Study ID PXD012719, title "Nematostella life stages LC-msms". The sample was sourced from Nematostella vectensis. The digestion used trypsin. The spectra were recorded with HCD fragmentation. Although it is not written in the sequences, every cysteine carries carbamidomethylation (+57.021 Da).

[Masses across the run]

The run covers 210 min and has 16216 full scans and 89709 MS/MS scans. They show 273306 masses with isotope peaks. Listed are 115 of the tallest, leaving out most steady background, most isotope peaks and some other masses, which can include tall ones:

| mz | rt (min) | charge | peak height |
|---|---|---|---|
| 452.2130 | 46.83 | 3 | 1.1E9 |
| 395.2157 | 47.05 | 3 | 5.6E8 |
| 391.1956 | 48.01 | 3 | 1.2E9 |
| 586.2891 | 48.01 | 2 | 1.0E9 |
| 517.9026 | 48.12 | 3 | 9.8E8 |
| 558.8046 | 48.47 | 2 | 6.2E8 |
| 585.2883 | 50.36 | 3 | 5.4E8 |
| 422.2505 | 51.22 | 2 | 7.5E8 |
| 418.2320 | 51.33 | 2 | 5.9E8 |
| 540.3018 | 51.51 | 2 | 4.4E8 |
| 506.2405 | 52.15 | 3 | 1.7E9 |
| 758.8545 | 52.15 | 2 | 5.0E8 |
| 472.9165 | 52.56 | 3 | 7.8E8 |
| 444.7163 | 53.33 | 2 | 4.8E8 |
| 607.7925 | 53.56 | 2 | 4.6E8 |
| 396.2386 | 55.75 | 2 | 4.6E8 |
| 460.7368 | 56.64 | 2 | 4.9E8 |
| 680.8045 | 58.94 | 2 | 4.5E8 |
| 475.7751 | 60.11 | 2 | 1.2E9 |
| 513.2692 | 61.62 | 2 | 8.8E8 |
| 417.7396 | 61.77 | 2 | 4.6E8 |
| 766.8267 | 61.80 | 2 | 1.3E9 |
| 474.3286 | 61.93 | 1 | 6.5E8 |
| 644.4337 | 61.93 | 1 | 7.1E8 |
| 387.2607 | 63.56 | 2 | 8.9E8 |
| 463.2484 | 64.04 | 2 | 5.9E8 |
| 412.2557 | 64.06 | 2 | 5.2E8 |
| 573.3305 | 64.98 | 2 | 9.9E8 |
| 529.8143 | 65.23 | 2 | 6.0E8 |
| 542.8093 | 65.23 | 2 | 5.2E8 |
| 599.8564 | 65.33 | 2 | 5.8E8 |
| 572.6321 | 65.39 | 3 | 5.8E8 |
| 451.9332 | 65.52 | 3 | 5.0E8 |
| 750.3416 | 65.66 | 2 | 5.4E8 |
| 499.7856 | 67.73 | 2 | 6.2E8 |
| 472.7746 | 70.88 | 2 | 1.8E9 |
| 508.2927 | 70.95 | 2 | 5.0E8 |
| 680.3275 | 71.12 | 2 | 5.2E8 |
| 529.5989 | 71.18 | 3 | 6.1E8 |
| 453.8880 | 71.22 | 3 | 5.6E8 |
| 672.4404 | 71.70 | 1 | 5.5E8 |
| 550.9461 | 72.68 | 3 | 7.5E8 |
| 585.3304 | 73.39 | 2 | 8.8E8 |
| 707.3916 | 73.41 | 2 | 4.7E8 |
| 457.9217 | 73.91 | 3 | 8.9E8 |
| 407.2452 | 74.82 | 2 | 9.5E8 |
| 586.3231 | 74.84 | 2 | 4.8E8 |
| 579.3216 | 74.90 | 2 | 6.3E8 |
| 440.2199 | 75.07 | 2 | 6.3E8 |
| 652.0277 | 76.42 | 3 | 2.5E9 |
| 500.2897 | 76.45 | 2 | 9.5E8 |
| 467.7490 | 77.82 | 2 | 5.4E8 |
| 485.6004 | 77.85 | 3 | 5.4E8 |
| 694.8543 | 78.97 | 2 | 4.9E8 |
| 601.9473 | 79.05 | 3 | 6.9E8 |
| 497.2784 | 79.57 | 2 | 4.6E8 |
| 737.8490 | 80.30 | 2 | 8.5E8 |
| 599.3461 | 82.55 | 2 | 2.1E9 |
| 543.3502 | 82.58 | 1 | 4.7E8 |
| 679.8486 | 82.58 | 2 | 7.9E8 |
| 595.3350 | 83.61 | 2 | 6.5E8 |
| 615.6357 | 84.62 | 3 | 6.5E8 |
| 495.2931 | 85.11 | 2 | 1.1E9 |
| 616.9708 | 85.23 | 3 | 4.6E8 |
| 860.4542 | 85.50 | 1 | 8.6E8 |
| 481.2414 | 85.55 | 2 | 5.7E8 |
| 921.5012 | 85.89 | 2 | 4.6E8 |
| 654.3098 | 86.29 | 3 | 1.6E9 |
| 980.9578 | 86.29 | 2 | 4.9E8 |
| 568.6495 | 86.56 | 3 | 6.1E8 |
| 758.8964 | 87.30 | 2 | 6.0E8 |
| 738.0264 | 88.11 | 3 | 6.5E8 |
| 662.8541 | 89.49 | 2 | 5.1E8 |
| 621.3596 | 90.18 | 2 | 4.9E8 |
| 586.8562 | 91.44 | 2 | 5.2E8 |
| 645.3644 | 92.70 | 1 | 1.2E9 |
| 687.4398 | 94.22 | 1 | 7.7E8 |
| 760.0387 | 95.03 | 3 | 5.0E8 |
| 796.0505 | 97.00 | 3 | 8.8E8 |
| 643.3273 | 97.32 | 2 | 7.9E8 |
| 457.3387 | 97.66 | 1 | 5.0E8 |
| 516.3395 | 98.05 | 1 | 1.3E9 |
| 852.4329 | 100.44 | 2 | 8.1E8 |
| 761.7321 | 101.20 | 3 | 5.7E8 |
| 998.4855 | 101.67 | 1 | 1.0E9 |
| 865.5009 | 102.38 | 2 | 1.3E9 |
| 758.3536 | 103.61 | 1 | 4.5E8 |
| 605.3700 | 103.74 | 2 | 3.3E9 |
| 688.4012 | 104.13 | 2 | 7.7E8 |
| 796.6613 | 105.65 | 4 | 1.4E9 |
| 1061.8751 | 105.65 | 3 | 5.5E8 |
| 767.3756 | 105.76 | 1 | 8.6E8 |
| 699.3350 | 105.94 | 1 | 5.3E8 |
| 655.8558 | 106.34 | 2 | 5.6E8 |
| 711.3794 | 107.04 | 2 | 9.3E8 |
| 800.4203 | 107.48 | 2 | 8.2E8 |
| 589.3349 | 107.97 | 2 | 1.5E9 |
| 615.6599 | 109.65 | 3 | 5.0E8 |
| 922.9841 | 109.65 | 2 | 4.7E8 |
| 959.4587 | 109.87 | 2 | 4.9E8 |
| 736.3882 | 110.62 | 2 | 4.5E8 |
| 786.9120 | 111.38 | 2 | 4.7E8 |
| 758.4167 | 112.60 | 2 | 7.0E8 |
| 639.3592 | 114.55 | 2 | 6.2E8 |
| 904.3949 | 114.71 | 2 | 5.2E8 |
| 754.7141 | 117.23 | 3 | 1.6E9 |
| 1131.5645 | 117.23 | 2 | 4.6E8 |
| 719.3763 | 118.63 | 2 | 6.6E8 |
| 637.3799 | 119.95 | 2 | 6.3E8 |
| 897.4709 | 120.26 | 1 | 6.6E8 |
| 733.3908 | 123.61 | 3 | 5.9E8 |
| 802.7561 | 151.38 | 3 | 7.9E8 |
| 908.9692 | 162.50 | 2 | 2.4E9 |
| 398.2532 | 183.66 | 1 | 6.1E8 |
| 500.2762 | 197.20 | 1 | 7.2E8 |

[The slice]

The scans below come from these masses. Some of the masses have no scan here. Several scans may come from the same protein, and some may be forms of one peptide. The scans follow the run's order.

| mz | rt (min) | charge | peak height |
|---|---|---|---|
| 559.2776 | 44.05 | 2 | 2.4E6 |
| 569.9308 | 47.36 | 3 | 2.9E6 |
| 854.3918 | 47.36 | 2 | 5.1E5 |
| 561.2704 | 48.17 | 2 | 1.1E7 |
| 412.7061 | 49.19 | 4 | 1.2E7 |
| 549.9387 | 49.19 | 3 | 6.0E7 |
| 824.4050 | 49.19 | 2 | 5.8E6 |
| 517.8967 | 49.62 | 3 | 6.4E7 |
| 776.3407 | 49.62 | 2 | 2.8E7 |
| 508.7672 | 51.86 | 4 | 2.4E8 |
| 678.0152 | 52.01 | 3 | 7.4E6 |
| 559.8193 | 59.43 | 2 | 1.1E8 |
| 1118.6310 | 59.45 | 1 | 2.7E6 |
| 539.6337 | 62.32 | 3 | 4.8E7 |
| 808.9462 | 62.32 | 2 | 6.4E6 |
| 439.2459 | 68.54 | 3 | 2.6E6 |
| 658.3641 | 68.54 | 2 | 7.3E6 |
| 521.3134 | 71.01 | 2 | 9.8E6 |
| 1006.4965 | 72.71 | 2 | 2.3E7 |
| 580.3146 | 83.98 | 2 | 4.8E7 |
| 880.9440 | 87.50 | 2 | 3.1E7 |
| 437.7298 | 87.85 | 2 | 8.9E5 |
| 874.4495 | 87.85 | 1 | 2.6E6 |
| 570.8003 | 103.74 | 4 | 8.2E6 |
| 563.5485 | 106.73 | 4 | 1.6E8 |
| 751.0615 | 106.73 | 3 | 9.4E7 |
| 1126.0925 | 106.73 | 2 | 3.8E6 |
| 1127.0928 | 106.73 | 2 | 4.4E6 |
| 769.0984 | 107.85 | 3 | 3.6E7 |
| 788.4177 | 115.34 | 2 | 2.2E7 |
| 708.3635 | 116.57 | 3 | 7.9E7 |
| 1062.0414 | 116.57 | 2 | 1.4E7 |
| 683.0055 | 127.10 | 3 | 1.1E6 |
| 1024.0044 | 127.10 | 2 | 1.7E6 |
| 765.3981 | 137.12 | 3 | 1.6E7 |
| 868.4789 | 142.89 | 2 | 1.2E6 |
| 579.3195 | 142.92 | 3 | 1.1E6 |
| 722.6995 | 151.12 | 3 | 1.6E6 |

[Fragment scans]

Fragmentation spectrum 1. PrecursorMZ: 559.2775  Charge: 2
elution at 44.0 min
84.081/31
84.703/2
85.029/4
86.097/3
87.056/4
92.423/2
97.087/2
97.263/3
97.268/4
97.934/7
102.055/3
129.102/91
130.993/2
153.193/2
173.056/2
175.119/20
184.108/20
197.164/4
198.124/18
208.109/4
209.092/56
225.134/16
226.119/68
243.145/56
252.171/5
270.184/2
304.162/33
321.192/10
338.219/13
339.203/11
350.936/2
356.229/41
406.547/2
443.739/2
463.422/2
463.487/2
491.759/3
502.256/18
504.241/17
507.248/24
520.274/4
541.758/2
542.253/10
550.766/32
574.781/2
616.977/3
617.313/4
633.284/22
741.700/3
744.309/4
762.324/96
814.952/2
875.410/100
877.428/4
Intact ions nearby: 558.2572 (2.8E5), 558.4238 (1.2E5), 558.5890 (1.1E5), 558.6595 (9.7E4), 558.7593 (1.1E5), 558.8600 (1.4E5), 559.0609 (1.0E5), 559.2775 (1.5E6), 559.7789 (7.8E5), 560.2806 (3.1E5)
Peak assignments:
  175.12 y1
  304.16 y2
  504.24 y4
  633.28 y5
  762.32 y6
  875.41 y7
  502.26 y8 2+
  243.15 b2
  356.23 b3
  744.31 y6-H2O
  225.13 b2-H2O
  226.12 b2-NH3
  338.22 b3-H2O
  339.20 b3-NH3
  87.06 a1
  550.77 parent-NH3 2+
  84.08 immonium K-NH3
  86.10 immonium L/I
  102.06 immonium E
Best match: NKIEEAEER, 99%

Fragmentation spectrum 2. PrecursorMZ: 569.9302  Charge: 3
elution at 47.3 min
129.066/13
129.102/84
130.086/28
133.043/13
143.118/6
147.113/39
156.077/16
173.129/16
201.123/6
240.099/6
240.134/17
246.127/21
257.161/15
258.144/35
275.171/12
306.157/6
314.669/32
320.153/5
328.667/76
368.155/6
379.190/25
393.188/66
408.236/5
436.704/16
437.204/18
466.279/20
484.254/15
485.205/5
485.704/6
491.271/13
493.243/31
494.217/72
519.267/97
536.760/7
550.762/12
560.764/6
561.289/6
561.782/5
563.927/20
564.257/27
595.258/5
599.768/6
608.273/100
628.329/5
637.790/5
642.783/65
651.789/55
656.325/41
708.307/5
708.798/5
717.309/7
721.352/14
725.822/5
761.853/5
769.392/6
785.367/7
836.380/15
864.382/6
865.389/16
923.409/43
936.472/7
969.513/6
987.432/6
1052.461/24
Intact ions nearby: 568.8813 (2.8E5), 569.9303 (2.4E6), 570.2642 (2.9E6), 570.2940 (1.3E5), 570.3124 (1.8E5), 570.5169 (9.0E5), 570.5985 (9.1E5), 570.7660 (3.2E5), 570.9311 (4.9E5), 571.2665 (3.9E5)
Peak assignments:
  147.11 y1
  275.17 y2
  493.24 y4
  608.27 y5
  721.35 y6
  836.38 y7
  923.41 y8
  1052.46 y9
  595.26 y10 2+
  519.27 b4
  656.33 b5
  328.67 b5 2+
  785.37 b6
  393.19 b6 2+
  436.70 b7 2+
  987.43 b8
  494.22 b8 2+
  550.76 b9 2+
  651.79 b11 2+
  717.31 b12 2+
  129.10 y1-H2O
  130.09 y1-NH3
  257.16 y2-H2O
  258.14 y2-NH3
  320.15 b5-NH3 2+
  485.70 b8-NH3 2+
  642.78 b11-H2O 2+
  708.31 b12-H2O 2+
  708.80 b12-NH3 2+
  491.27 a4
  628.33 a5
  563.93 parent-H2O 3+
  564.26 parent-NH3 3+
  437.20 b7 2+ 13C
Best match: RAYQHESDLDSMQK, 99%

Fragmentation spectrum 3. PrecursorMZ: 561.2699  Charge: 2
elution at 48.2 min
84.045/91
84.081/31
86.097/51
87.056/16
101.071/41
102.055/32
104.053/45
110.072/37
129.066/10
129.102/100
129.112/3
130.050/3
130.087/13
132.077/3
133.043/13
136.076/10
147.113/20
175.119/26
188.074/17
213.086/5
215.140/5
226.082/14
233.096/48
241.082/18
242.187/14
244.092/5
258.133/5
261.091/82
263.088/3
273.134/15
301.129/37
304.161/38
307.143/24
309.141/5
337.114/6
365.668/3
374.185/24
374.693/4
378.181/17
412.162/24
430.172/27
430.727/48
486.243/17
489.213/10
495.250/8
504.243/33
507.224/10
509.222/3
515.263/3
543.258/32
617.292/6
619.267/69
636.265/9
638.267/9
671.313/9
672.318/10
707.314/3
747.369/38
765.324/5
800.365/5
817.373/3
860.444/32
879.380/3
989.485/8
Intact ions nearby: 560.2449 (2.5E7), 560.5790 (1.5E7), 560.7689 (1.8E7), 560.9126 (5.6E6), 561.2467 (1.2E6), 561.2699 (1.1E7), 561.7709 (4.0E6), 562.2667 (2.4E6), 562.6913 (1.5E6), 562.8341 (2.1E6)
Peak assignments:
  175.12 y1
  304.16 y2
  504.24 y4
  619.27 y5
  747.37 y6
  374.19 y6 2+
  860.44 y7
  430.73 y7 2+
  989.49 y8
  495.25 y8 2+
  261.09 b2
  617.29 b5
  817.37 b7
  301.13 y5-H2O 2+
  365.67 y6-NH3 2+
  486.24 y8-H2O 2+
  671.31 b6-NH3
  233.10 a2
  242.19 int. LK
  84.05 immonium E-H2O
  84.08 immonium K-NH3
  86.10 immonium L/I
  102.06 immonium E
  104.05 immonium M
  129.11 immonium R
  672.32 b6-NH3 13C
Best match: MELKDAEER via the M+1 peak, 99%

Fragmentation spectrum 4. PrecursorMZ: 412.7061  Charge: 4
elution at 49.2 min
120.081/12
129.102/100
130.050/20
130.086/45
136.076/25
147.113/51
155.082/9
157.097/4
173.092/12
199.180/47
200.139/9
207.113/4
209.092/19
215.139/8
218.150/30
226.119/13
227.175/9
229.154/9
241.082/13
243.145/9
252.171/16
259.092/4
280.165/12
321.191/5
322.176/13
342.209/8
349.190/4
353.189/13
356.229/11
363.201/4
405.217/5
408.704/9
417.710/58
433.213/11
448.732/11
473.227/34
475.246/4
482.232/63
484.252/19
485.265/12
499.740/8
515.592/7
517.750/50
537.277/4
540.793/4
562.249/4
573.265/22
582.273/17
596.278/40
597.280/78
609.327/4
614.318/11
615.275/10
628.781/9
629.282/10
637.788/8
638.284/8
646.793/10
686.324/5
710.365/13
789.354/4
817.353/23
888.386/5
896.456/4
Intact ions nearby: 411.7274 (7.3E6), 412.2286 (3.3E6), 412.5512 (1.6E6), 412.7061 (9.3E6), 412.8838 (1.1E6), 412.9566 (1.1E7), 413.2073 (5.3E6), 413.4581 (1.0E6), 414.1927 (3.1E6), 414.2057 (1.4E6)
Peak assignments:
  147.11 y1
  218.15 y2
  349.19 y3
  353.19 y6 2+
  417.71 y7 2+
  482.23 y8 2+
  517.75 y9 2+
  582.27 y10 2+
  646.79 y11 2+
  243.15 b2
  356.23 b3
  614.32 b5
  129.10 y1-H2O
  130.09 y1-NH3
  200.14 y2-H2O
  408.70 y7-H2O 2+
  473.23 y8-H2O 2+
  573.27 y10-H2O 2+
  637.79 y11-H2O 2+
  638.28 y11-NH3 2+
  226.12 b2-NH3
  241.08 int. EE-H2O
  259.09 int. EE
Best match: NKIEEAEEREAMAK, 99%

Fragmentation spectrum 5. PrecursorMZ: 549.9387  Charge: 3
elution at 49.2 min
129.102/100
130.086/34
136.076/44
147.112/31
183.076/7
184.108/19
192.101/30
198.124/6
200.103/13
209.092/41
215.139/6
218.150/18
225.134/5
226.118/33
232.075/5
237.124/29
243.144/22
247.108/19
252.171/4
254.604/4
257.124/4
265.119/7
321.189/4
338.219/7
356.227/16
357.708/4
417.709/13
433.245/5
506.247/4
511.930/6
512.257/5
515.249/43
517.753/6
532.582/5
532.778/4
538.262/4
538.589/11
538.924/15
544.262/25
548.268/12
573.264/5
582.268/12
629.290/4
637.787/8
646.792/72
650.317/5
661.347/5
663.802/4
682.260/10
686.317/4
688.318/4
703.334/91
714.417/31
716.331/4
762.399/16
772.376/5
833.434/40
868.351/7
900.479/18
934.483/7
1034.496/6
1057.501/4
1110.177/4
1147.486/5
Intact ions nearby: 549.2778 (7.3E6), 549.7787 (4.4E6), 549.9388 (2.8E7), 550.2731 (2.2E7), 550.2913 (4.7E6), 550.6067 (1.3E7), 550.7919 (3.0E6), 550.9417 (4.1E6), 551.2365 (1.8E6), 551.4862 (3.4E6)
The same neutral mass as scan 4, at another charge and at about the same time. Shared peaks include that scan's b2, b3, y1, y2, y7 2+, y9 2+, y10 2+ and y11 2+.
Peak assignments:
  147.11 y1
  218.15 y2
  417.71 y7 2+
  1034.50 y9
  517.75 y9 2+
  582.27 y10 2+
  646.79 y11 2+
  703.33 y12 2+
  243.14 b2
  356.23 b3
  650.32 b11 2+
  129.10 y1-H2O
  130.09 y1-NH3
  573.26 y10-H2O 2+
  637.79 y11-H2O 2+
  225.13 b2-H2O
  226.12 b2-NH3
  338.22 b3-H2O
  544.26 parent-NH3 3+
Best match: NKIEEAEEREAMAK, 99%

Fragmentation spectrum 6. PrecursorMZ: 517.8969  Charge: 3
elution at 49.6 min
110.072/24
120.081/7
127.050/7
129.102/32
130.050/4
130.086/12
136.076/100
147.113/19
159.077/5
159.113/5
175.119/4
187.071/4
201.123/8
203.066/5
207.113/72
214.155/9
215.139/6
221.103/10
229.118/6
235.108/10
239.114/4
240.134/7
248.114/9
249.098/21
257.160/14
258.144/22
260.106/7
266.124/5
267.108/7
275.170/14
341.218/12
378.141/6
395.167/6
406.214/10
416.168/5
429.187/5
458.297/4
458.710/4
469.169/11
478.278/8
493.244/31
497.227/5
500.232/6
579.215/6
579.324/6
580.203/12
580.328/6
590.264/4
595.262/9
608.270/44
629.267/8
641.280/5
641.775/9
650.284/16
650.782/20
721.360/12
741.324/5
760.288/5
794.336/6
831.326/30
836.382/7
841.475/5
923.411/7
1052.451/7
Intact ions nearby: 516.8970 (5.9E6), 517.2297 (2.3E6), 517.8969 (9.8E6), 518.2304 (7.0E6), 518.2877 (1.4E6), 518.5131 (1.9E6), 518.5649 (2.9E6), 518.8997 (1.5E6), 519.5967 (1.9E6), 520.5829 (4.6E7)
Relative to scan 2, the neutral mass is about 156.10 Da lighter. The peaks in common include that scan's y2, y4, y5, y6, y7, y8, y9 and y10 2+. Shifted by that mass, divided by the ion's charge: that scan's b6 to 629.27 (b5 here), b8 to 831.33 (b7 here), b8 2+ to 416.17 (b7 2+ here).
Peak assignments:
  147.11 y1
  275.17 y2
  406.21 y3
  493.24 y4
  608.27 y5
  721.36 y6
  836.38 y7
  923.41 y8
  1052.45 y9
  595.26 y10 2+
  235.11 b2
  629.27 b5
  831.33 b7
  416.17 b7 2+
  129.10 y1-H2O
  130.09 y1-NH3
  257.16 y2-H2O
  258.14 y2-NH3
  590.26 y5-H2O
  650.28 y11-H2O 2+
  650.78 y11-NH3 2+
  207.11 a2
  201.12 int. DL-CO
  203.07 int. SD
  229.12 int. DL
  239.11 int. HE-CO
  249.10 int. HE-H2O
  260.11 int. MQ
  266.12 int. QH
  267.11 int. HE
  395.17 int. QHE
  429.19 int. YQH
  469.17 int. HESD
  110.07 immonium H
  136.08 immonium Y
Best match: AYQHESDLDSMQK, 99%

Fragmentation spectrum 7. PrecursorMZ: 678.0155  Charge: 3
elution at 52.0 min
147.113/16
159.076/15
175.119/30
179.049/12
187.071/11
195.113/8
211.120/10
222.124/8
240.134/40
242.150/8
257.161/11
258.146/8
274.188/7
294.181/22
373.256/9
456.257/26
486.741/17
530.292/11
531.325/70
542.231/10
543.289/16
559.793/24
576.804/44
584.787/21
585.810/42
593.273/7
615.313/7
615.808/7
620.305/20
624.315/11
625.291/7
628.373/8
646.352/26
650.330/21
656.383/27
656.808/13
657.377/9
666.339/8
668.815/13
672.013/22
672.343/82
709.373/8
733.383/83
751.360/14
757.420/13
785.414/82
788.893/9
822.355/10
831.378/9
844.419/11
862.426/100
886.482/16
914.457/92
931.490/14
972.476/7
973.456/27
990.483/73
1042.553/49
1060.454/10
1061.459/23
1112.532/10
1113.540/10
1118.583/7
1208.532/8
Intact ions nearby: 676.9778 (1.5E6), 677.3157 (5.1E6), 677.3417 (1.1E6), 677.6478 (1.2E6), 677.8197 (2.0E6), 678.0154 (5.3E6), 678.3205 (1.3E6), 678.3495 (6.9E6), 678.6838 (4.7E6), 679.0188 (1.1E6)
Peak assignments:
  175.12 y1
  274.19 y2
  373.26 y3
  531.33 y5
  646.35 y6
  733.38 y7
  862.43 y8
  990.48 y9
  1118.58 y10
  559.79 y10 2+
  624.32 y11 2+
  788.89 y14 2+
  456.26 b4
  543.29 b5
  785.41 b7
  914.46 b8
  1042.55 b9
  585.81 b10 2+
  650.33 b11 2+
  751.36 b13 2+
  257.16 y2-NH3
  844.42 y8-H2O
  972.48 y9-H2O
  973.46 y9-NH3
  486.74 y9-H2O 2+
  615.31 y11-H2O 2+
  615.81 y11-NH3 2+
  211.12 b2-NH3
  576.80 b10-H2O 2+
  757.42 a7
  672.01 parent-H2O 3+
  672.34 parent-NH3 3+
  159.08 int. GT
  240.13 int. EK-H2O
  258.15 int. EK
Best match: ARLDSLEEKQESDGTVVR, 99%

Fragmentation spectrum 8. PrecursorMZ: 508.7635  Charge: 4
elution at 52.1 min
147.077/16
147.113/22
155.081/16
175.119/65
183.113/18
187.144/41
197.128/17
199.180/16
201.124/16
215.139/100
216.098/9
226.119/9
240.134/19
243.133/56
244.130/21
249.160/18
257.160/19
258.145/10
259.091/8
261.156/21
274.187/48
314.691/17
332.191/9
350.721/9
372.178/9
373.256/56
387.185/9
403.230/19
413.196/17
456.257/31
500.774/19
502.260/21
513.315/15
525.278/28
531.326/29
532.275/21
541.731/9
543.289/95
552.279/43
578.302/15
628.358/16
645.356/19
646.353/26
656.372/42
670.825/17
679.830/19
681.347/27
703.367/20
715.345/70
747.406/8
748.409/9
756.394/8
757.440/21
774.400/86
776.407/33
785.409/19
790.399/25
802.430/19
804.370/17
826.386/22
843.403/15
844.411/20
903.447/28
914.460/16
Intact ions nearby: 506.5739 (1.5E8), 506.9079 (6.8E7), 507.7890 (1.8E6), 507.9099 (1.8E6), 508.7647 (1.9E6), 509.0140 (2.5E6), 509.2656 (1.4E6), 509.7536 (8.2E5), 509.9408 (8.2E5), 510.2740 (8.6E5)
The same neutral mass as scan 7, in a different charge state and at about the same time. Recurring here: scan 7's b5, b7, b8, y1, y2, y3, y5 and y6.
Peak assignments:
  175.12 y1
  274.19 y2
  373.26 y3
  531.33 y5
  646.35 y6
  456.26 b4
  543.29 b5
  656.37 b6
  785.41 b7
  914.46 b8
  257.16 y2-NH3
  513.32 y5-H2O
  844.41 y8-H2O
  679.83 y12-H2O 2+
  525.28 b5-H2O
  240.13 int. GTV-H2O
  258.15 int. GTV
  372.18 int. LEE
  387.19 int. EEK
Best match: ARLDSLEEKQESDGTVVR, 99%

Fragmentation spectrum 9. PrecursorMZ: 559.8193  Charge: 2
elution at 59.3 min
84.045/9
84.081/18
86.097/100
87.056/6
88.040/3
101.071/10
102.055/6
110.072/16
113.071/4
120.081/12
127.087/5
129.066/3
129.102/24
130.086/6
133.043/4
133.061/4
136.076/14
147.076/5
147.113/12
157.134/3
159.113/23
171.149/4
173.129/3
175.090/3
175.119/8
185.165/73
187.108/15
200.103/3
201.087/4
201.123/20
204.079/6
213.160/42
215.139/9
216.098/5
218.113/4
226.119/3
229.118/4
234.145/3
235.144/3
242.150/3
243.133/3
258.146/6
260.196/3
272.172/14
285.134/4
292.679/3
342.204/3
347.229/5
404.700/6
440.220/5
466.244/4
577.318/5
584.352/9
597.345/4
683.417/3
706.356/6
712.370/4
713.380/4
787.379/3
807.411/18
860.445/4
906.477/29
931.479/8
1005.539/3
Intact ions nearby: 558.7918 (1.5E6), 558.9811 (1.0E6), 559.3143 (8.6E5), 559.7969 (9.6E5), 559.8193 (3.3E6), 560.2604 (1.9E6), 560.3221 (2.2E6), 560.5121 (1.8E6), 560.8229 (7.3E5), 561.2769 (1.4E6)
Peak assignments:
  147.11 y1
  234.15 y2
  347.23 y3
  577.32 y5
  706.36 y6
  807.41 y7
  906.48 y8
  1005.54 y9
  213.16 b2
  129.10 y1-H2O
  130.09 y1-NH3
  185.17 a2
  173.13 int. VT-CO
  201.12 int. VT
  215.14 int. EL-CO
  243.13 int. EL
  84.05 immonium E-H2O
  84.08 immonium K-NH3
  86.10 immonium L/I
  102.06 immonium E
Best match: IVVTETELSK, 99%

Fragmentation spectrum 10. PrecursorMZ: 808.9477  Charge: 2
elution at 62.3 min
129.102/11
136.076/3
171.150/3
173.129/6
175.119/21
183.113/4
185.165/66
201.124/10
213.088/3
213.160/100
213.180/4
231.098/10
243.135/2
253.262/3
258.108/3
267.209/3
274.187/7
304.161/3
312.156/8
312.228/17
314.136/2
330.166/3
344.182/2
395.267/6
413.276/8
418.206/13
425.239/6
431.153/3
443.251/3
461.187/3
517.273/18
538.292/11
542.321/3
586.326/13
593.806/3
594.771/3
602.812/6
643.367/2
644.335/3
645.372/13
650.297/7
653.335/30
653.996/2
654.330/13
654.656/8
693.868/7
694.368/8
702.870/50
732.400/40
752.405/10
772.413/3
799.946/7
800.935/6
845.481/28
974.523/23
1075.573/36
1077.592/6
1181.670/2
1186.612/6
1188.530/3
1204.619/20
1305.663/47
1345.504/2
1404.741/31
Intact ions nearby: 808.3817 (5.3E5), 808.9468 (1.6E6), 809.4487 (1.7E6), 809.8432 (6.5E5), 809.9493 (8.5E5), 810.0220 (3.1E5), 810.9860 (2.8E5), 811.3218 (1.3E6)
Against scan 9, the neutral mass is about 498.26 Da heavier. The peaks in common include scan 9's b2. Shifted by that mass: scan 9's y1 to 645.37 (y5 here), y2 to 732.40 (y6 here), y3 to 845.48 (y7 here), y5 to 1075.57 (y9 here), y6 to 1204.62 (y10 here).
Peak assignments:
  175.12 y1
  304.16 y2
  418.21 y3
  517.27 y4
  645.37 y5
  732.40 y6
  845.48 y7
  974.52 y8
  1075.57 y9
  538.29 y9 2+
  1204.62 y10
  602.81 y10 2+
  1305.66 y11
  653.34 y11 2+
  1404.74 y12
  702.87 y12 2+
  752.41 y13 2+
  213.16 b2
  312.23 b3
  413.28 b4
  542.32 b5
  643.37 b6
  772.41 b7
  1186.61 y10-H2O
  593.81 y10-H2O 2+
  644.34 y11-H2O 2+
  693.87 y12-H2O 2+
  395.27 b4-H2O
  1181.67 b11-H2O
  185.17 a2
  799.95 parent-H2O 2+
  173.13 int. VT-CO
  183.11 int. VT-H2O
  201.12 int. VT
  213.09 int. TE-H2O
  231.10 int. TE
  243.14 int. EL
  312.16 int. VTE-H2O
  330.17 int. VTE
  344.18 int. TEL
  461.19 int. TETE
  694.37 y12-H2O 2+ 13C
Best match: IVVTETELSKVNER, 99%

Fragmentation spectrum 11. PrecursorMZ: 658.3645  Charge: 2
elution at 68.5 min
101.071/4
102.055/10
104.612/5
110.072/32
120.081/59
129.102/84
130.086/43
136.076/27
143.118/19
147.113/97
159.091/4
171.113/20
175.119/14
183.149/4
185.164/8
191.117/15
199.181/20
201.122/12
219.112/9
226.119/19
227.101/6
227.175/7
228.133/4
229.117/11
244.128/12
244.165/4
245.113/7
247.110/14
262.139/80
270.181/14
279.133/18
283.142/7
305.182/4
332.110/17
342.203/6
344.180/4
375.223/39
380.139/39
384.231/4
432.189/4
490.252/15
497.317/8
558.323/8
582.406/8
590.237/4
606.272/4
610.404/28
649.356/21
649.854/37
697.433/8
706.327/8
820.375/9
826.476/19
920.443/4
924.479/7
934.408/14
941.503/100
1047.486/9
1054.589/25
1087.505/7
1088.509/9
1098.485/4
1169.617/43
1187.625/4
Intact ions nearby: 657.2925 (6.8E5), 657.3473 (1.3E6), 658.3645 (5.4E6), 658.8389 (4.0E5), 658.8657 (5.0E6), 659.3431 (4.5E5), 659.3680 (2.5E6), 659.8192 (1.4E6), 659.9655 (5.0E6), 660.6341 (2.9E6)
Peak assignments:
  147.11 y1
  262.14 y2
  375.22 y3
  490.25 y4
  706.33 y6
  384.23 b3
  497.32 b4
  610.40 b5
  697.43 b6
  826.48 b7
  941.50 b8
  1054.59 b9
  1169.62 b10
  129.10 y1-H2O
  130.09 y1-NH3
  244.13 y2-H2O
  245.11 y2-NH3
  924.48 b8-NH3
  582.41 a5
  649.36 parent-H2O 2+
  649.85 parent-NH3 2+
  199.18 int. LL-CO
  201.12 int. LS
  227.18 int. LL
  228.13 int. IN
  229.12 int. DL
  332.11 int. SED
  102.06 immonium E
Best match: RINLLSEDLDK, 99%

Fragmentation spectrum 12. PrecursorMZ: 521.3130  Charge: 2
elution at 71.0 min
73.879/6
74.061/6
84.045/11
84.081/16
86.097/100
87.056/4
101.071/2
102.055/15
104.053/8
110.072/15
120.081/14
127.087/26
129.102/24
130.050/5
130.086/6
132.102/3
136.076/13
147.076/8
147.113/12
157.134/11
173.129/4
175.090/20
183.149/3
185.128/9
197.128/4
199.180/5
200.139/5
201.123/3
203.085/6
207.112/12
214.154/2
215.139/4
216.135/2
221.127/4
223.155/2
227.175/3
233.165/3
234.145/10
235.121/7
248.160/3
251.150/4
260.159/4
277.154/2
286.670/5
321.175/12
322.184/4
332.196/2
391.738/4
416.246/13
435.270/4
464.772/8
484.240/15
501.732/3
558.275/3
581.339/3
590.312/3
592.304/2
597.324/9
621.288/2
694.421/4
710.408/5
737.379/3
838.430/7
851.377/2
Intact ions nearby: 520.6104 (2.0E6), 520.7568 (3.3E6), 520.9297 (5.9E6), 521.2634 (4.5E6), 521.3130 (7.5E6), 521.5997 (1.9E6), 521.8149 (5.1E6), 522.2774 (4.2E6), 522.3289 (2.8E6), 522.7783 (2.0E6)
Peak assignments:
  147.08 y1
  260.16 y2
  581.34 y5
  694.42 y6
  416.25 y7 2+
  464.77 y8 2+
  391.74 b7 2+
  130.05 y1-NH3
  183.15 a2
  322.18 int. HLA
  435.27 int. HLAI
  84.05 immonium Q-NH3
  86.10 immonium L/I
  101.07 immonium Q
  110.07 immonium H
Best match: IPHLAIHLQ, 80%

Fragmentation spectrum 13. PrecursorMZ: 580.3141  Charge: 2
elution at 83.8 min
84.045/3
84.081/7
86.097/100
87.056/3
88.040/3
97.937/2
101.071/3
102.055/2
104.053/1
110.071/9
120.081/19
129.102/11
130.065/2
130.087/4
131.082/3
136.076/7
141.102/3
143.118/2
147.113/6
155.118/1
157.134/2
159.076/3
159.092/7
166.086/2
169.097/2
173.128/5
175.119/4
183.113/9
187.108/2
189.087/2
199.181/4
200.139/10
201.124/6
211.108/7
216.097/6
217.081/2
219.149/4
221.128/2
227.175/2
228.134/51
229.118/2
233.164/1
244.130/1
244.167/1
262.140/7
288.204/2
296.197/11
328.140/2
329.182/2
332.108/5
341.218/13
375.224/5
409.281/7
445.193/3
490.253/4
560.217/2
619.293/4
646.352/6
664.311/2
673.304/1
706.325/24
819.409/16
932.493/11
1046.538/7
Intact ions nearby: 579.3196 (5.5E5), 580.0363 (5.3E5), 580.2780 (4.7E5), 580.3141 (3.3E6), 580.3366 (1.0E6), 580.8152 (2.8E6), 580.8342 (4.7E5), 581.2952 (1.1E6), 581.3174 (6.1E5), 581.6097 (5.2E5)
Against scan 11, the neutral mass is about 156.10 Da lighter. The peaks in common include that scan's y1, y2, y3, y4 and y6. Moved by the same mass: scan 11's b3 to 228.13 (b2 here), b4 to 341.22 (b3 here).
Peak assignments:
  147.11 y1
  262.14 y2
  375.22 y3
  490.25 y4
  619.29 y5
  706.33 y6
  819.41 y7
  932.49 y8
  1046.54 y9
  228.13 b2
  341.22 b3
  129.10 y1-H2O
  130.09 y1-NH3
  244.13 y2-H2O
  211.11 b2-NH3
  200.14 a2
  173.13 int. LS-CO
  183.11 int. LS-H2O
  189.09 int. SE-CO
  199.18 int. LL-CO
  201.12 int. LS
  217.08 int. SE
  227.18 int. LL
  229.12 int. DL
  332.11 int. SED
  445.19 int. LSED
  84.05 immonium E-H2O
  84.08 immonium K-NH3
  86.10 immonium L/I
  87.06 immonium N
  88.04 immonium D
  102.06 immonium E
Best match: INLLSEDLDK, 99%

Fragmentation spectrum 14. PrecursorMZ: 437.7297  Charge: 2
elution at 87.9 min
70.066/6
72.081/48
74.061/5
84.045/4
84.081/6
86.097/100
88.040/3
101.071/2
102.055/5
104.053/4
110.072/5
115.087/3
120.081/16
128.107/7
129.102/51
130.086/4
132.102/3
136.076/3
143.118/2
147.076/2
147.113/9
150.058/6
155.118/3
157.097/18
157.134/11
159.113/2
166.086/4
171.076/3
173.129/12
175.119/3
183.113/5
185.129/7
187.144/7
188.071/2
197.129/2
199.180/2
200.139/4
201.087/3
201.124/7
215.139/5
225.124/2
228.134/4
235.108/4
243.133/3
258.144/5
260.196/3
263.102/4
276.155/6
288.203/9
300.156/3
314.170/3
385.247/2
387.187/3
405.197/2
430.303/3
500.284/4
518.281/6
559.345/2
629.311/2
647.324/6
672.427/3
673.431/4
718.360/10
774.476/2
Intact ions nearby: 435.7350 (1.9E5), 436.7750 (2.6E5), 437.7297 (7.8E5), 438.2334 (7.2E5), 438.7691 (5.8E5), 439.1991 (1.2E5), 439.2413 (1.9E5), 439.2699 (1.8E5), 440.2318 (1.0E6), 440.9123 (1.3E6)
Peak assignments:
  147.11 y1
  276.16 y2
  405.20 y3
  518.28 y4
  647.32 y5
  718.36 y6
  157.10 b1
  228.13 b2
  130.09 y1-NH3
  258.14 y2-H2O
  387.19 y3-H2O
  629.31 y5-H2O
  129.10 a1
  200.14 a2
  201.09 int. AE
  215.14 int. EL-CO
  225.12 int. EL-H2O
  243.13 int. EL
  314.17 int. AEL
  84.05 immonium E-H2O
  84.08 immonium K-NH3
  86.10 immonium L/I
  102.06 immonium E
Best match: [Carbamyl]-LAELEEK, 85%

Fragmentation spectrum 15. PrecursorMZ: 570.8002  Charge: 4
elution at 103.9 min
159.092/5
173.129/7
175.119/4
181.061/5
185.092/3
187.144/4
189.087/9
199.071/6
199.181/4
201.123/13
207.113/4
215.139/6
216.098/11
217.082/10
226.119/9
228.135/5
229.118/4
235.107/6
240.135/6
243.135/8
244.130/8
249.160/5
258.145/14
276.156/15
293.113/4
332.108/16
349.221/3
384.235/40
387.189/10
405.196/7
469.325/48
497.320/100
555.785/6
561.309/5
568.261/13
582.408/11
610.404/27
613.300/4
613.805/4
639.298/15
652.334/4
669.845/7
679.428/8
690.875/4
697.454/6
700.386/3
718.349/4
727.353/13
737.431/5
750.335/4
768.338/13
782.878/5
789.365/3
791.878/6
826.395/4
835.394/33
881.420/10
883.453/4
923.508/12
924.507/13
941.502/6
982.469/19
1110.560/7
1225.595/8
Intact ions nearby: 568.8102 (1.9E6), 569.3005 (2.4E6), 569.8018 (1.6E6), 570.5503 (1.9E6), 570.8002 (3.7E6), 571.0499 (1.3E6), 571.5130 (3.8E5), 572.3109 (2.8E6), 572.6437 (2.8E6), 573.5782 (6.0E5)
Peak assignments:
  276.16 y2
  405.20 y3
  568.26 y4
  639.30 y5
  768.34 y6
  881.42 y7
  982.47 y8
  1110.56 y9
  555.79 y9 2+
  1225.60 y10
  613.30 y10 2+
  669.85 y11 2+
  727.35 y12 2+
  791.88 y13 2+
  835.39 y14 2+
  384.24 b3
  497.32 b4
  249.16 b4 2+
  610.40 b5
  349.22 b6 2+
  941.50 b8
  258.15 y2-H2O
  387.19 y3-H2O
  750.34 y6-H2O
  718.35 y12-H2O 2+
  782.88 y13-H2O 2+
  826.40 y14-H2O 2+
  679.43 b6-H2O
  690.88 b12-H2O 2+
  469.33 a4
  582.41 a5
  173.13 int. LS-CO
  187.14 int. TL-CO
  189.09 int. SE-CO
  199.07 int. SE-H2O
  201.12 int. LS
  207.11 int. AY-CO
  215.14 int. TL
  217.08 int. SE
  228.14 int. IN
  229.12 int. DL
  235.11 int. AY
  243.14 int. LE
  244.13 int. DK
  293.11 int. YE
  332.11 int. SED
  613.81 y10 2+ 13C
Best match: RINLLSEDLDKTLEAYEEK via the M+1 peak, 99%

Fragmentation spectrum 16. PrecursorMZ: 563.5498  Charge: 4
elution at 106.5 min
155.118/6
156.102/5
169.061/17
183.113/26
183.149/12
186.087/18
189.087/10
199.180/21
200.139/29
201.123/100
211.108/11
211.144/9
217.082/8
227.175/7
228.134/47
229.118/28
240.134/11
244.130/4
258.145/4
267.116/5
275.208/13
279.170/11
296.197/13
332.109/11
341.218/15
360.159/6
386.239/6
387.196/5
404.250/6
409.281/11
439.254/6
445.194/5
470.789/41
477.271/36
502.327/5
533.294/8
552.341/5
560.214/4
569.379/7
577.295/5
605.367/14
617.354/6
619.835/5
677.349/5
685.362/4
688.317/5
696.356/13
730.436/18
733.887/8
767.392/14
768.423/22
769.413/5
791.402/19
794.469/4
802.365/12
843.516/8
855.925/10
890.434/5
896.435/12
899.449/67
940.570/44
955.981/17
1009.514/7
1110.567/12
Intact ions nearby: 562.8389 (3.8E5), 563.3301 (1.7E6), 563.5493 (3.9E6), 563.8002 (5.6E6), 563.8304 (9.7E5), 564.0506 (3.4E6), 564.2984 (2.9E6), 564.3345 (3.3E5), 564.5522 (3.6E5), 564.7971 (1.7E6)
Peak assignments:
  275.21 y2
  404.25 y3
  533.29 y4
  696.36 y5
  767.39 y6
  896.44 y7
  1009.51 y8
  1110.57 y9
  619.84 y10 2+
  677.35 y11 2+
  733.89 y12 2+
  791.40 y13 2+
  855.93 y14 2+
  899.45 y15 2+
  955.98 y16 2+
  228.13 b2
  341.22 b3
  386.24 y3-H2O
  258.15 y4-H2O 2+
  890.43 y15-H2O 2+
  211.11 b2-NH3
  769.41 b14-H2O 2+
  200.14 a2
  332.11 int. SED
  445.19 int. LSED
Best match: INLLSEDLDKTLEAYEEKK, 99%

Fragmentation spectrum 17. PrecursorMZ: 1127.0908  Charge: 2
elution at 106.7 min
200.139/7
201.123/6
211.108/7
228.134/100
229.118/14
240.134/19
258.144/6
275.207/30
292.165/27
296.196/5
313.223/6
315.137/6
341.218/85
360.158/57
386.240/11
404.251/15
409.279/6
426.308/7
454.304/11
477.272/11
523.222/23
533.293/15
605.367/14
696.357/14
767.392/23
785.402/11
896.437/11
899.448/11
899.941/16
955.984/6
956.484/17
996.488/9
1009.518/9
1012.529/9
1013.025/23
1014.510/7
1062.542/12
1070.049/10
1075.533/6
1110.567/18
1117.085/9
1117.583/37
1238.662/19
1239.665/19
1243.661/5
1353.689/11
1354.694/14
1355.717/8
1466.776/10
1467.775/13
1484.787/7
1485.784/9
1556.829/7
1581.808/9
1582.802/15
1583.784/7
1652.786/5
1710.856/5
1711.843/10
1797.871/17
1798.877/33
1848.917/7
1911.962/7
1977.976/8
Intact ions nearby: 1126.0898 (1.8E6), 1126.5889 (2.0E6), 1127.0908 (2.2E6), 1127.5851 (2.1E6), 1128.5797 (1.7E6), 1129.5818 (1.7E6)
Peak assignments:
  275.21 y2
  404.25 y3
  533.29 y4
  696.36 y5
  767.39 y6
  896.44 y7
  1009.52 y8
  1110.57 y9
  1238.66 y10
  1353.69 y11
  1466.78 y12
  1581.81 y13
  1710.86 y14
  1797.87 y15
  899.45 y15 2+
  955.98 y16 2+
  1012.53 y17 2+
  228.13 b2
  341.22 b3
  454.30 b4
  785.40 b7
  1484.79 b13
  386.24 y3-H2O
  211.11 b2-NH3
  996.49 b9-NH3
  200.14 a2
  313.22 a3
  426.31 a4
  1117.09 parent-H2O 2+
  1117.58 parent-NH3 2+
  201.12 int. LS
  229.12 int. DL
  240.13 int. EK-H2O
  258.14 int. EK
  956.48 y16 2+ 13C
  1013.03 y17 2+ 13C
  1239.67 y10 13C
  1354.69 y11 13C
  1467.78 y12 13C
  1485.78 b13 13C
  1582.80 y13 13C
  1798.88 y15 13C
Best match: INLLSEDLDKTLEAYEEKK via the M+2 peak, 99%

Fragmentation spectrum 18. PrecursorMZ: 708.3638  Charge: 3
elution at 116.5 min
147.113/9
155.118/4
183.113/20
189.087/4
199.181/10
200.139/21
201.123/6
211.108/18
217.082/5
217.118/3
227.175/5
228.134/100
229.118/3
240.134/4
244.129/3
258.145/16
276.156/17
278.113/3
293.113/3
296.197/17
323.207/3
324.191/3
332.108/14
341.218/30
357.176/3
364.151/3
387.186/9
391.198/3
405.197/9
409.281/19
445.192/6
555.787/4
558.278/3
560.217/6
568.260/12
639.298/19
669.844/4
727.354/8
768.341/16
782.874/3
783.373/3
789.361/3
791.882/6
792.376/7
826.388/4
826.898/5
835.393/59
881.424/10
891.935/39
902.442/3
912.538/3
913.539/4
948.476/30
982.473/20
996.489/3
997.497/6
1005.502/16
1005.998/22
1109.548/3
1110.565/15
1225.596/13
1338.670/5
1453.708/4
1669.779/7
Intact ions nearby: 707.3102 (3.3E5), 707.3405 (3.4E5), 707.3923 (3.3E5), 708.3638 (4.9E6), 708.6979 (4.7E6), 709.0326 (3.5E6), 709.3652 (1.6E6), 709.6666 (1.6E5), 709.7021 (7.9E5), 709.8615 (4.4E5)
Against scan 16, this peptide measures about 128.10 Da lighter. Recurring here: that scan's b2 and b3. Moved by the same mass: that scan's y2 to 147.11 (y1 here), y3 to 276.16 (y2 here), y4 to 405.20 (y3 here), y5 to 568.26 (y4 here), y6 to 639.30 (y5 here).
Peak assignments:
  147.11 y1
  276.16 y2
  405.20 y3
  568.26 y4
  639.30 y5
  768.34 y6
  881.42 y7
  982.47 y8
  1110.57 y9
  555.79 y9 2+
  1225.60 y10
  1338.67 y11
  669.84 y11 2+
  1453.71 y12
  727.35 y12 2+
  791.88 y13 2+
  1669.78 y14
  835.39 y14 2+
  891.94 y15 2+
  948.48 y16 2+
  1005.50 y17 2+
  228.13 b2
  341.22 b3
  258.15 y2-H2O
  387.19 y3-H2O
  782.87 y13-H2O 2+
  826.39 y14-H2O 2+
  211.11 b2-NH3
  323.21 b3-H2O
  324.19 b3-NH3
  996.49 b9-NH3
  200.14 a2
  183.11 int. LS-H2O
  189.09 int. SE-CO
  199.18 int. LL-CO
  201.12 int. LS
  217.08 int. SE
  227.18 int. LL
  229.12 int. DL
  244.13 int. DK
  293.11 int. YE
  332.11 int. SED
  364.15 int. EAY
  445.19 int. LSED
  783.37 y13-H2O 2+ 13C
  1006.00 y17 2+ 13C
Best match: INLLSEDLDKTLEAYEEK, 99%

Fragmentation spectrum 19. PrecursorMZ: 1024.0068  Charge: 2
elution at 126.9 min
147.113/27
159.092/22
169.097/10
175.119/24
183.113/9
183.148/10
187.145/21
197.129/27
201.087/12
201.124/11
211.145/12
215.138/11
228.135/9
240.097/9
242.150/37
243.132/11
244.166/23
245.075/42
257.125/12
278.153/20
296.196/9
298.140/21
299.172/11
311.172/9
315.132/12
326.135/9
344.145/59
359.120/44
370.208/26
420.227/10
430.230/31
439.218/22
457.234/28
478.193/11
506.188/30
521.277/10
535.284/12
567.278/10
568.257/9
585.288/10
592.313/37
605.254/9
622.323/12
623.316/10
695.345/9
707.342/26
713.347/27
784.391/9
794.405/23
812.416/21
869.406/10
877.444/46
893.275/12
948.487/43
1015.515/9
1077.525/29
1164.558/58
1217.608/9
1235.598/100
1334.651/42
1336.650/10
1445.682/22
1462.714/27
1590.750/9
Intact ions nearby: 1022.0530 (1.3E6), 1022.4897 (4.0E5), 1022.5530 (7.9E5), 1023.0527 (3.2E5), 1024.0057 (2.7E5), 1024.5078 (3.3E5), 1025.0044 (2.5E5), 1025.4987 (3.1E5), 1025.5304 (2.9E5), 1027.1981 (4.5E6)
Peak assignments:
  147.11 y1
  278.15 y2
  420.23 y4
  521.28 y5
  592.31 y6
  707.34 y7
  877.44 y9
  948.49 y10
  1077.53 y11
  1164.56 y12
  1235.60 y13
  1334.65 y14
  1462.71 y15
  245.08 b2
  344.15 b3
  457.23 b4
  585.29 b5
  713.35 b6
  812.42 b7
  1445.68 y15-NH3
  326.14 b3-H2O
  439.22 b4-H2O
  567.28 b5-H2O
  568.26 b5-NH3
  794.41 b7-H2O
  201.09 int. EA
  228.14 int. QV
  242.15 int. LQ
  257.13 int. QQ
  299.17 int. QVA
  370.21 int. LQQ
Best match: EDVLQQVASEAGLDATAAMK, 99%

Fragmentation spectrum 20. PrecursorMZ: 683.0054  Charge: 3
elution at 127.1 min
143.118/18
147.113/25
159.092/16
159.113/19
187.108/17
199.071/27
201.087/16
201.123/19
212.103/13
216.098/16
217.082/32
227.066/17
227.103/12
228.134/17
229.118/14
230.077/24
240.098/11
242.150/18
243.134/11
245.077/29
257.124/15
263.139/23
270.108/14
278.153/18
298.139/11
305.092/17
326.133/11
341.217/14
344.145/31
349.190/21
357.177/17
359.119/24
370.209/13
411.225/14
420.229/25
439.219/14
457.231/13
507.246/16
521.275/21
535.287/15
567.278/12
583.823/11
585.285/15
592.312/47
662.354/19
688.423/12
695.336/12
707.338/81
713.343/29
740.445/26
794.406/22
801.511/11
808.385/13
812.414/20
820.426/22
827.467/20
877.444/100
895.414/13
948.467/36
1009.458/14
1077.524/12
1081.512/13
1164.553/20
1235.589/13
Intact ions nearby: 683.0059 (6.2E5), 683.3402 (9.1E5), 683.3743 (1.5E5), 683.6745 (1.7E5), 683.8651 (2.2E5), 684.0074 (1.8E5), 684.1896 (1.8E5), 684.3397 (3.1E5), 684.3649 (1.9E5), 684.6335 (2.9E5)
The same neutral mass as scan 19, in a different charge state and at about the same time. Recurring here: scan 19's y4, y5, y6, y7, y9, y11, y12 and y13.
Peak assignments:
  147.11 y1
  278.15 y2
  349.19 y3
  420.23 y4
  521.28 y5
  592.31 y6
  707.34 y7
  820.43 y8
  877.44 y9
  1077.52 y11
  1164.55 y12
  1235.59 y13
  245.08 b2
  344.15 b3
  457.23 b4
  585.29 b5
  713.34 b6
  812.41 b7
  227.07 b2-H2O
  326.13 b3-H2O
  567.28 b5-H2O
  695.34 b6-H2O
  794.41 b7-H2O
  1081.51 b10-H2O
  217.08 a2
  201.09 int. EA
  201.12 int. LD-CO
  228.13 int. QV
  229.12 int. LD
  242.15 int. LQ
  257.12 int. QQ
  341.22 int. VLQ
  357.18 int. AGLD
  370.21 int. LQQ
Best match: EDVLQQVASEAGLDATAAMK, 99%

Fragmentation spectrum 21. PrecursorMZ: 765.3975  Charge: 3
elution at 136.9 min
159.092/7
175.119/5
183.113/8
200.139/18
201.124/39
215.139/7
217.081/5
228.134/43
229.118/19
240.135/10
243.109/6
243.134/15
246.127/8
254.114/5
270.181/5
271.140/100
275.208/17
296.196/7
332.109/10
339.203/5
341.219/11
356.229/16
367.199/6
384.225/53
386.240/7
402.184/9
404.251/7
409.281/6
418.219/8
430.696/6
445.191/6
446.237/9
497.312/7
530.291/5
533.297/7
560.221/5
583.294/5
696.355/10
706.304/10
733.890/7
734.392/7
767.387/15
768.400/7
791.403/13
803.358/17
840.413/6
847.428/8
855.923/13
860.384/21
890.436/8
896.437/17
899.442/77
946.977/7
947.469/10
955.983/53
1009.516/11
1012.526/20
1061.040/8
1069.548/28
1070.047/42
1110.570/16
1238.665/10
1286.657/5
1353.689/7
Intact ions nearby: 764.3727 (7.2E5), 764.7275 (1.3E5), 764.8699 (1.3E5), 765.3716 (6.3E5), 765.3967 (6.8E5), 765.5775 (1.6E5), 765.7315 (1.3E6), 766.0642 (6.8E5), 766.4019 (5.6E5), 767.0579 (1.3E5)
Relative to scan 16, this peptide measures about 43.00 Da heavier. The peaks in common include that scan's y7, y8, y9, y12 2+, y13 2+, y14 2+, y15 2+ and y16 2+. Shifted by that mass: that scan's b2 to 271.14, b3 to 384.23.
Peak assignments:
  275.21 y2
  404.25 y3
  533.30 y4
  696.36 y5
  767.39 y6
  896.44 y7
  1009.52 y8
  1110.57 y9
  1238.67 y10
  1353.69 y11
  733.89 y12 2+
  791.40 y13 2+
  855.92 y14 2+
  899.44 y15 2+
  955.98 y16 2+
  1012.53 y17 2+
  1069.55 y18 2+
  271.14 b2
  384.23 b3
  497.31 b4
  386.24 y3-H2O
  890.44 y15-H2O 2+
  946.98 y16-H2O 2+
  947.47 y16-NH3 2+
  1061.04 y18-NH3 2+
  254.11 b2-NH3
  367.20 b3-NH3
  356.23 a3
  183.11 int. LS-H2O
  200.14 int. NL-CO
  201.12 int. LS
  215.14 int. TL
  217.08 int. SE
  228.13 int. NL
  229.12 int. DL
  243.13 int. LE
  332.11 int. SED
  341.22 int. NLL
  445.19 int. LSED
  734.39 y12 2+ 13C
  1070.05 y18 2+ 13C
Best match: [Carbamyl]-INLLSEDLDKTLEAYEEKK, 80%

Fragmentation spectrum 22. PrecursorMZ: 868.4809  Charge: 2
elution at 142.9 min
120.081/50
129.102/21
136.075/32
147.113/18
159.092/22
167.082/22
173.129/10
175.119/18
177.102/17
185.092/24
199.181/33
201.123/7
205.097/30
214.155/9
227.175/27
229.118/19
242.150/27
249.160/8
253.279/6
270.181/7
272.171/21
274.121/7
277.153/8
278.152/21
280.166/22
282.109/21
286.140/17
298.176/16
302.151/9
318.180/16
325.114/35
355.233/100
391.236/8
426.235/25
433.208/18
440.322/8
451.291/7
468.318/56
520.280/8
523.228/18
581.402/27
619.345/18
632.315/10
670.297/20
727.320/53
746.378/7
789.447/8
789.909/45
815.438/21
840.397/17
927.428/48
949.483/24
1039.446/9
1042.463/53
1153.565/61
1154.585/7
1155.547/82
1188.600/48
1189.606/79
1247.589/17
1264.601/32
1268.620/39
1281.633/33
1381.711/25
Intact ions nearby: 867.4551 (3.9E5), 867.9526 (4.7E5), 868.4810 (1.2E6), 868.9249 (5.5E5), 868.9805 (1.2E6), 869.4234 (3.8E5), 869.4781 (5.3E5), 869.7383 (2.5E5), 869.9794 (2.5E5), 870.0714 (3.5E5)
Peak assignments:
  175.12 y1
  523.23 y4
  670.30 y5
  727.32 y6
  840.40 y7
  927.43 y8
  1042.46 y9
  1155.55 y10
  1268.62 y11
  1381.71 y12
  227.18 b2
  355.23 b3
  468.32 b4
  581.40 b5
  746.38 y13-H2O 2+
  451.29 b4-NH3
  199.18 a2
  440.32 a4
  173.13 int. SL-CO
  177.10 int. GF-CO
  201.12 int. SL
  205.10 int. GF
  214.16 int. IQ-CO
  229.12 int. LD
  242.15 int. IQ
  318.18 int. LGF
  120.08 immonium F
Best match: LIQLILDSLGFTCSR, 90%

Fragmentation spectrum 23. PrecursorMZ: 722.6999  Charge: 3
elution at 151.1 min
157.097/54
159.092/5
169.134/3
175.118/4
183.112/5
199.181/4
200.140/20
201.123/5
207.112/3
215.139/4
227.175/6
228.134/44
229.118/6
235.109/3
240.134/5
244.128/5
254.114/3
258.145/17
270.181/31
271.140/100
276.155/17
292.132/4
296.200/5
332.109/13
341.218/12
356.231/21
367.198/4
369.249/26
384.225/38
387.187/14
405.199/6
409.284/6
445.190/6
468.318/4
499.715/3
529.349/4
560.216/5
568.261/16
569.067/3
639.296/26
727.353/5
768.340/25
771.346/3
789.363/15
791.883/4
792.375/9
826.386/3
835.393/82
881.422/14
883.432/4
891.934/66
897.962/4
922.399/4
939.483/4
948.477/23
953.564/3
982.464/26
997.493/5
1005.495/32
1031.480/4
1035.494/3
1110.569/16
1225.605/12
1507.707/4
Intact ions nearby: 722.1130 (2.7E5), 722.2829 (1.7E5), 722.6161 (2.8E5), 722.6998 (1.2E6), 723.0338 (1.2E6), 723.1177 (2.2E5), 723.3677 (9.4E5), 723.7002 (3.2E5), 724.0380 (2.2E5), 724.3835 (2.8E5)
Compared with scan 18, the neutral mass is about 43.01 Da heavier. Recurring here: scan 18's y9, y10, y12 2+, y13 2+, y14 2+, y15 2+, y16 2+ and y17 2+. Moved by the same mass: that scan's b2 to 271.14, b3 to 384.23.
Peak assignments:
  276.16 y2
  405.20 y3
  568.26 y4
  639.30 y5
  768.34 y6
  881.42 y7
  982.46 y8
  1110.57 y9
  1225.61 y10
  727.35 y12 2+
  791.88 y13 2+
  835.39 y14 2+
  891.93 y15 2+
  948.48 y16 2+
  1005.50 y17 2+
  157.10 b1
  271.14 b2
  384.23 b3
  258.15 y2-H2O
  387.19 y3-H2O
  826.39 y14-H2O 2+
  883.43 y15-NH3 2+
  939.48 y16-H2O 2+
  254.11 b2-NH3
  367.20 b3-NH3
  356.23 a3
  183.11 int. LS-H2O
  199.18 int. LL-CO
  200.14 int. NL-CO
  201.12 int. LS
  207.11 int. AY-CO
  215.14 int. TL
  227.18 int. LL
  228.13 int. NL
  229.12 int. DL
  235.11 int. AY
  244.13 int. DK
  332.11 int. SED
  341.22 int. NLL
  445.19 int. LSED
Best match: [Carbamyl]-INLLSEDLDKTLEAYEEK, 85%

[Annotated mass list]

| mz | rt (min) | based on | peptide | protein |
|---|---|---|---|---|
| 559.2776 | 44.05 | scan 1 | NKIEEAEER | Tropomyosin (A7S9G3) |
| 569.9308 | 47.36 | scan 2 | RAYQHESDLDSMQK | Tropomyosin (A7S9G3) |
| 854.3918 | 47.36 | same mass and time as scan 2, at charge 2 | RAYQHESDLDSMQK | Tropomyosin (A7S9G3) |
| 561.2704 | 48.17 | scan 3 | MELKDAEER via the M+1 peak | Tropomyosin (A7S9G3) |
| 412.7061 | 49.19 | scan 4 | NKIEEAEEREAMAK | Tropomyosin (A7S9G3) |
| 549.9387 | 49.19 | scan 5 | NKIEEAEEREAMAK | Tropomyosin (A7S9G3) |
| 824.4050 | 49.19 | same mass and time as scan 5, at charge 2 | NKIEEAEEREAMAK | Tropomyosin (A7S9G3) |
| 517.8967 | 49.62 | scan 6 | AYQHESDLDSMQK | Tropomyosin (A7S9G3) |
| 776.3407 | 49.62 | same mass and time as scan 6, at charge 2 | AYQHESDLDSMQK | Tropomyosin (A7S9G3) |
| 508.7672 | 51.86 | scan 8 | ARLDSLEEKQESDGTVVR | Tropomyosin (A7S9G3) |
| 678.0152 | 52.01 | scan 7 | ARLDSLEEKQESDGTVVR | Tropomyosin (A7S9G3) |
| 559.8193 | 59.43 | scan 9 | IVVTETELSK | Tropomyosin (A7S9G3) |
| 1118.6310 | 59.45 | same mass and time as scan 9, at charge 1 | IVVTETELSK | Tropomyosin (A7S9G3) |
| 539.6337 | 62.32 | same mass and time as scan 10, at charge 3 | IVVTETELSKVNER | Tropomyosin (A7S9G3) |
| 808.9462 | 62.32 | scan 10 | IVVTETELSKVNER | Tropomyosin (A7S9G3) |
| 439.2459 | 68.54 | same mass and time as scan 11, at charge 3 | RINLLSEDLDK | Tropomyosin (A7S9G3) |
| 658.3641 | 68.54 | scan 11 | RINLLSEDLDK | Tropomyosin (A7S9G3) |
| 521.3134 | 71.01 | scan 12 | IPHLAIHLQ (uncertain) | Aspartyl aminopeptidase (A7RHL4), if the peptide is right |
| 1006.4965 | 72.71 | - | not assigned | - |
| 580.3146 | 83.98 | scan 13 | INLLSEDLDK | Tropomyosin (A7S9G3) |
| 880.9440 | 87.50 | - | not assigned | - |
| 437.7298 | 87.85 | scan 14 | [Carbamyl]-LAELEEK | Tropomyosin (A7S9G3) |
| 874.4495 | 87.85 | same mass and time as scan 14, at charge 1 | [Carbamyl]-LAELEEK | Tropomyosin (A7S9G3) |
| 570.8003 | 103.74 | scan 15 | RINLLSEDLDKTLEAYEEK via the M+1 peak | Tropomyosin (A7S9G3) |
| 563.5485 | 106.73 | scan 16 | INLLSEDLDKTLEAYEEKK | Tropomyosin (A7S9G3) |
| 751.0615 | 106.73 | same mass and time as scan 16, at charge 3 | INLLSEDLDKTLEAYEEKK | Tropomyosin (A7S9G3) |
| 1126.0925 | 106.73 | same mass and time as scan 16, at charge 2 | INLLSEDLDKTLEAYEEKK | Tropomyosin (A7S9G3) |
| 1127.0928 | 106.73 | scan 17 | INLLSEDLDKTLEAYEEKK via the M+2 peak | Tropomyosin (A7S9G3) |
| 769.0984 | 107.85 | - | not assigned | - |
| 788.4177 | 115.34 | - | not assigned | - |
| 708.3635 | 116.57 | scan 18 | INLLSEDLDKTLEAYEEK | Tropomyosin (A7S9G3) |
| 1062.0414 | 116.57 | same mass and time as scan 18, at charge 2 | INLLSEDLDKTLEAYEEK | Tropomyosin (A7S9G3) |
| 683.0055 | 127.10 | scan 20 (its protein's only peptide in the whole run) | EDVLQQVASEAGLDATAAMK | DSBA-like thioredoxin domain-containing protein (A7RV26) (rests on one peptide) |
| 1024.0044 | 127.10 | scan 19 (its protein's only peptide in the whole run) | EDVLQQVASEAGLDATAAMK | DSBA-like thioredoxin domain-containing protein (A7RV26) (rests on one peptide) |
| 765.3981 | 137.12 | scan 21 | [Carbamyl]-INLLSEDLDKTLEAYEEKK (uncertain) | Tropomyosin (A7S9G3), if the peptide is right |
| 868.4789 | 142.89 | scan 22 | LIQLILDSLGFTCSR | Aspartyl aminopeptidase (A7RHL4) |
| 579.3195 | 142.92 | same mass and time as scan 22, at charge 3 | LIQLILDSLGFTCSR | Aspartyl aminopeptidase (A7RHL4) |
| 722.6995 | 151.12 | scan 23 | [Carbamyl]-INLLSEDLDKTLEAYEEK | Tropomyosin (A7S9G3) |

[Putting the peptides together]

- Scans 1, 2, 3, 4, 5, 6, 7, 8, 9, 10, 11, 13, 14, 15, 16, 17, 18 and 23: 14 peptides of Tropomyosin (NEMVEDRAFT_v1g109978, A7S9G3). These scans cover residues 13-86, 99-105 and 127-140 of its 244 residues. Scan 21 may belong here too.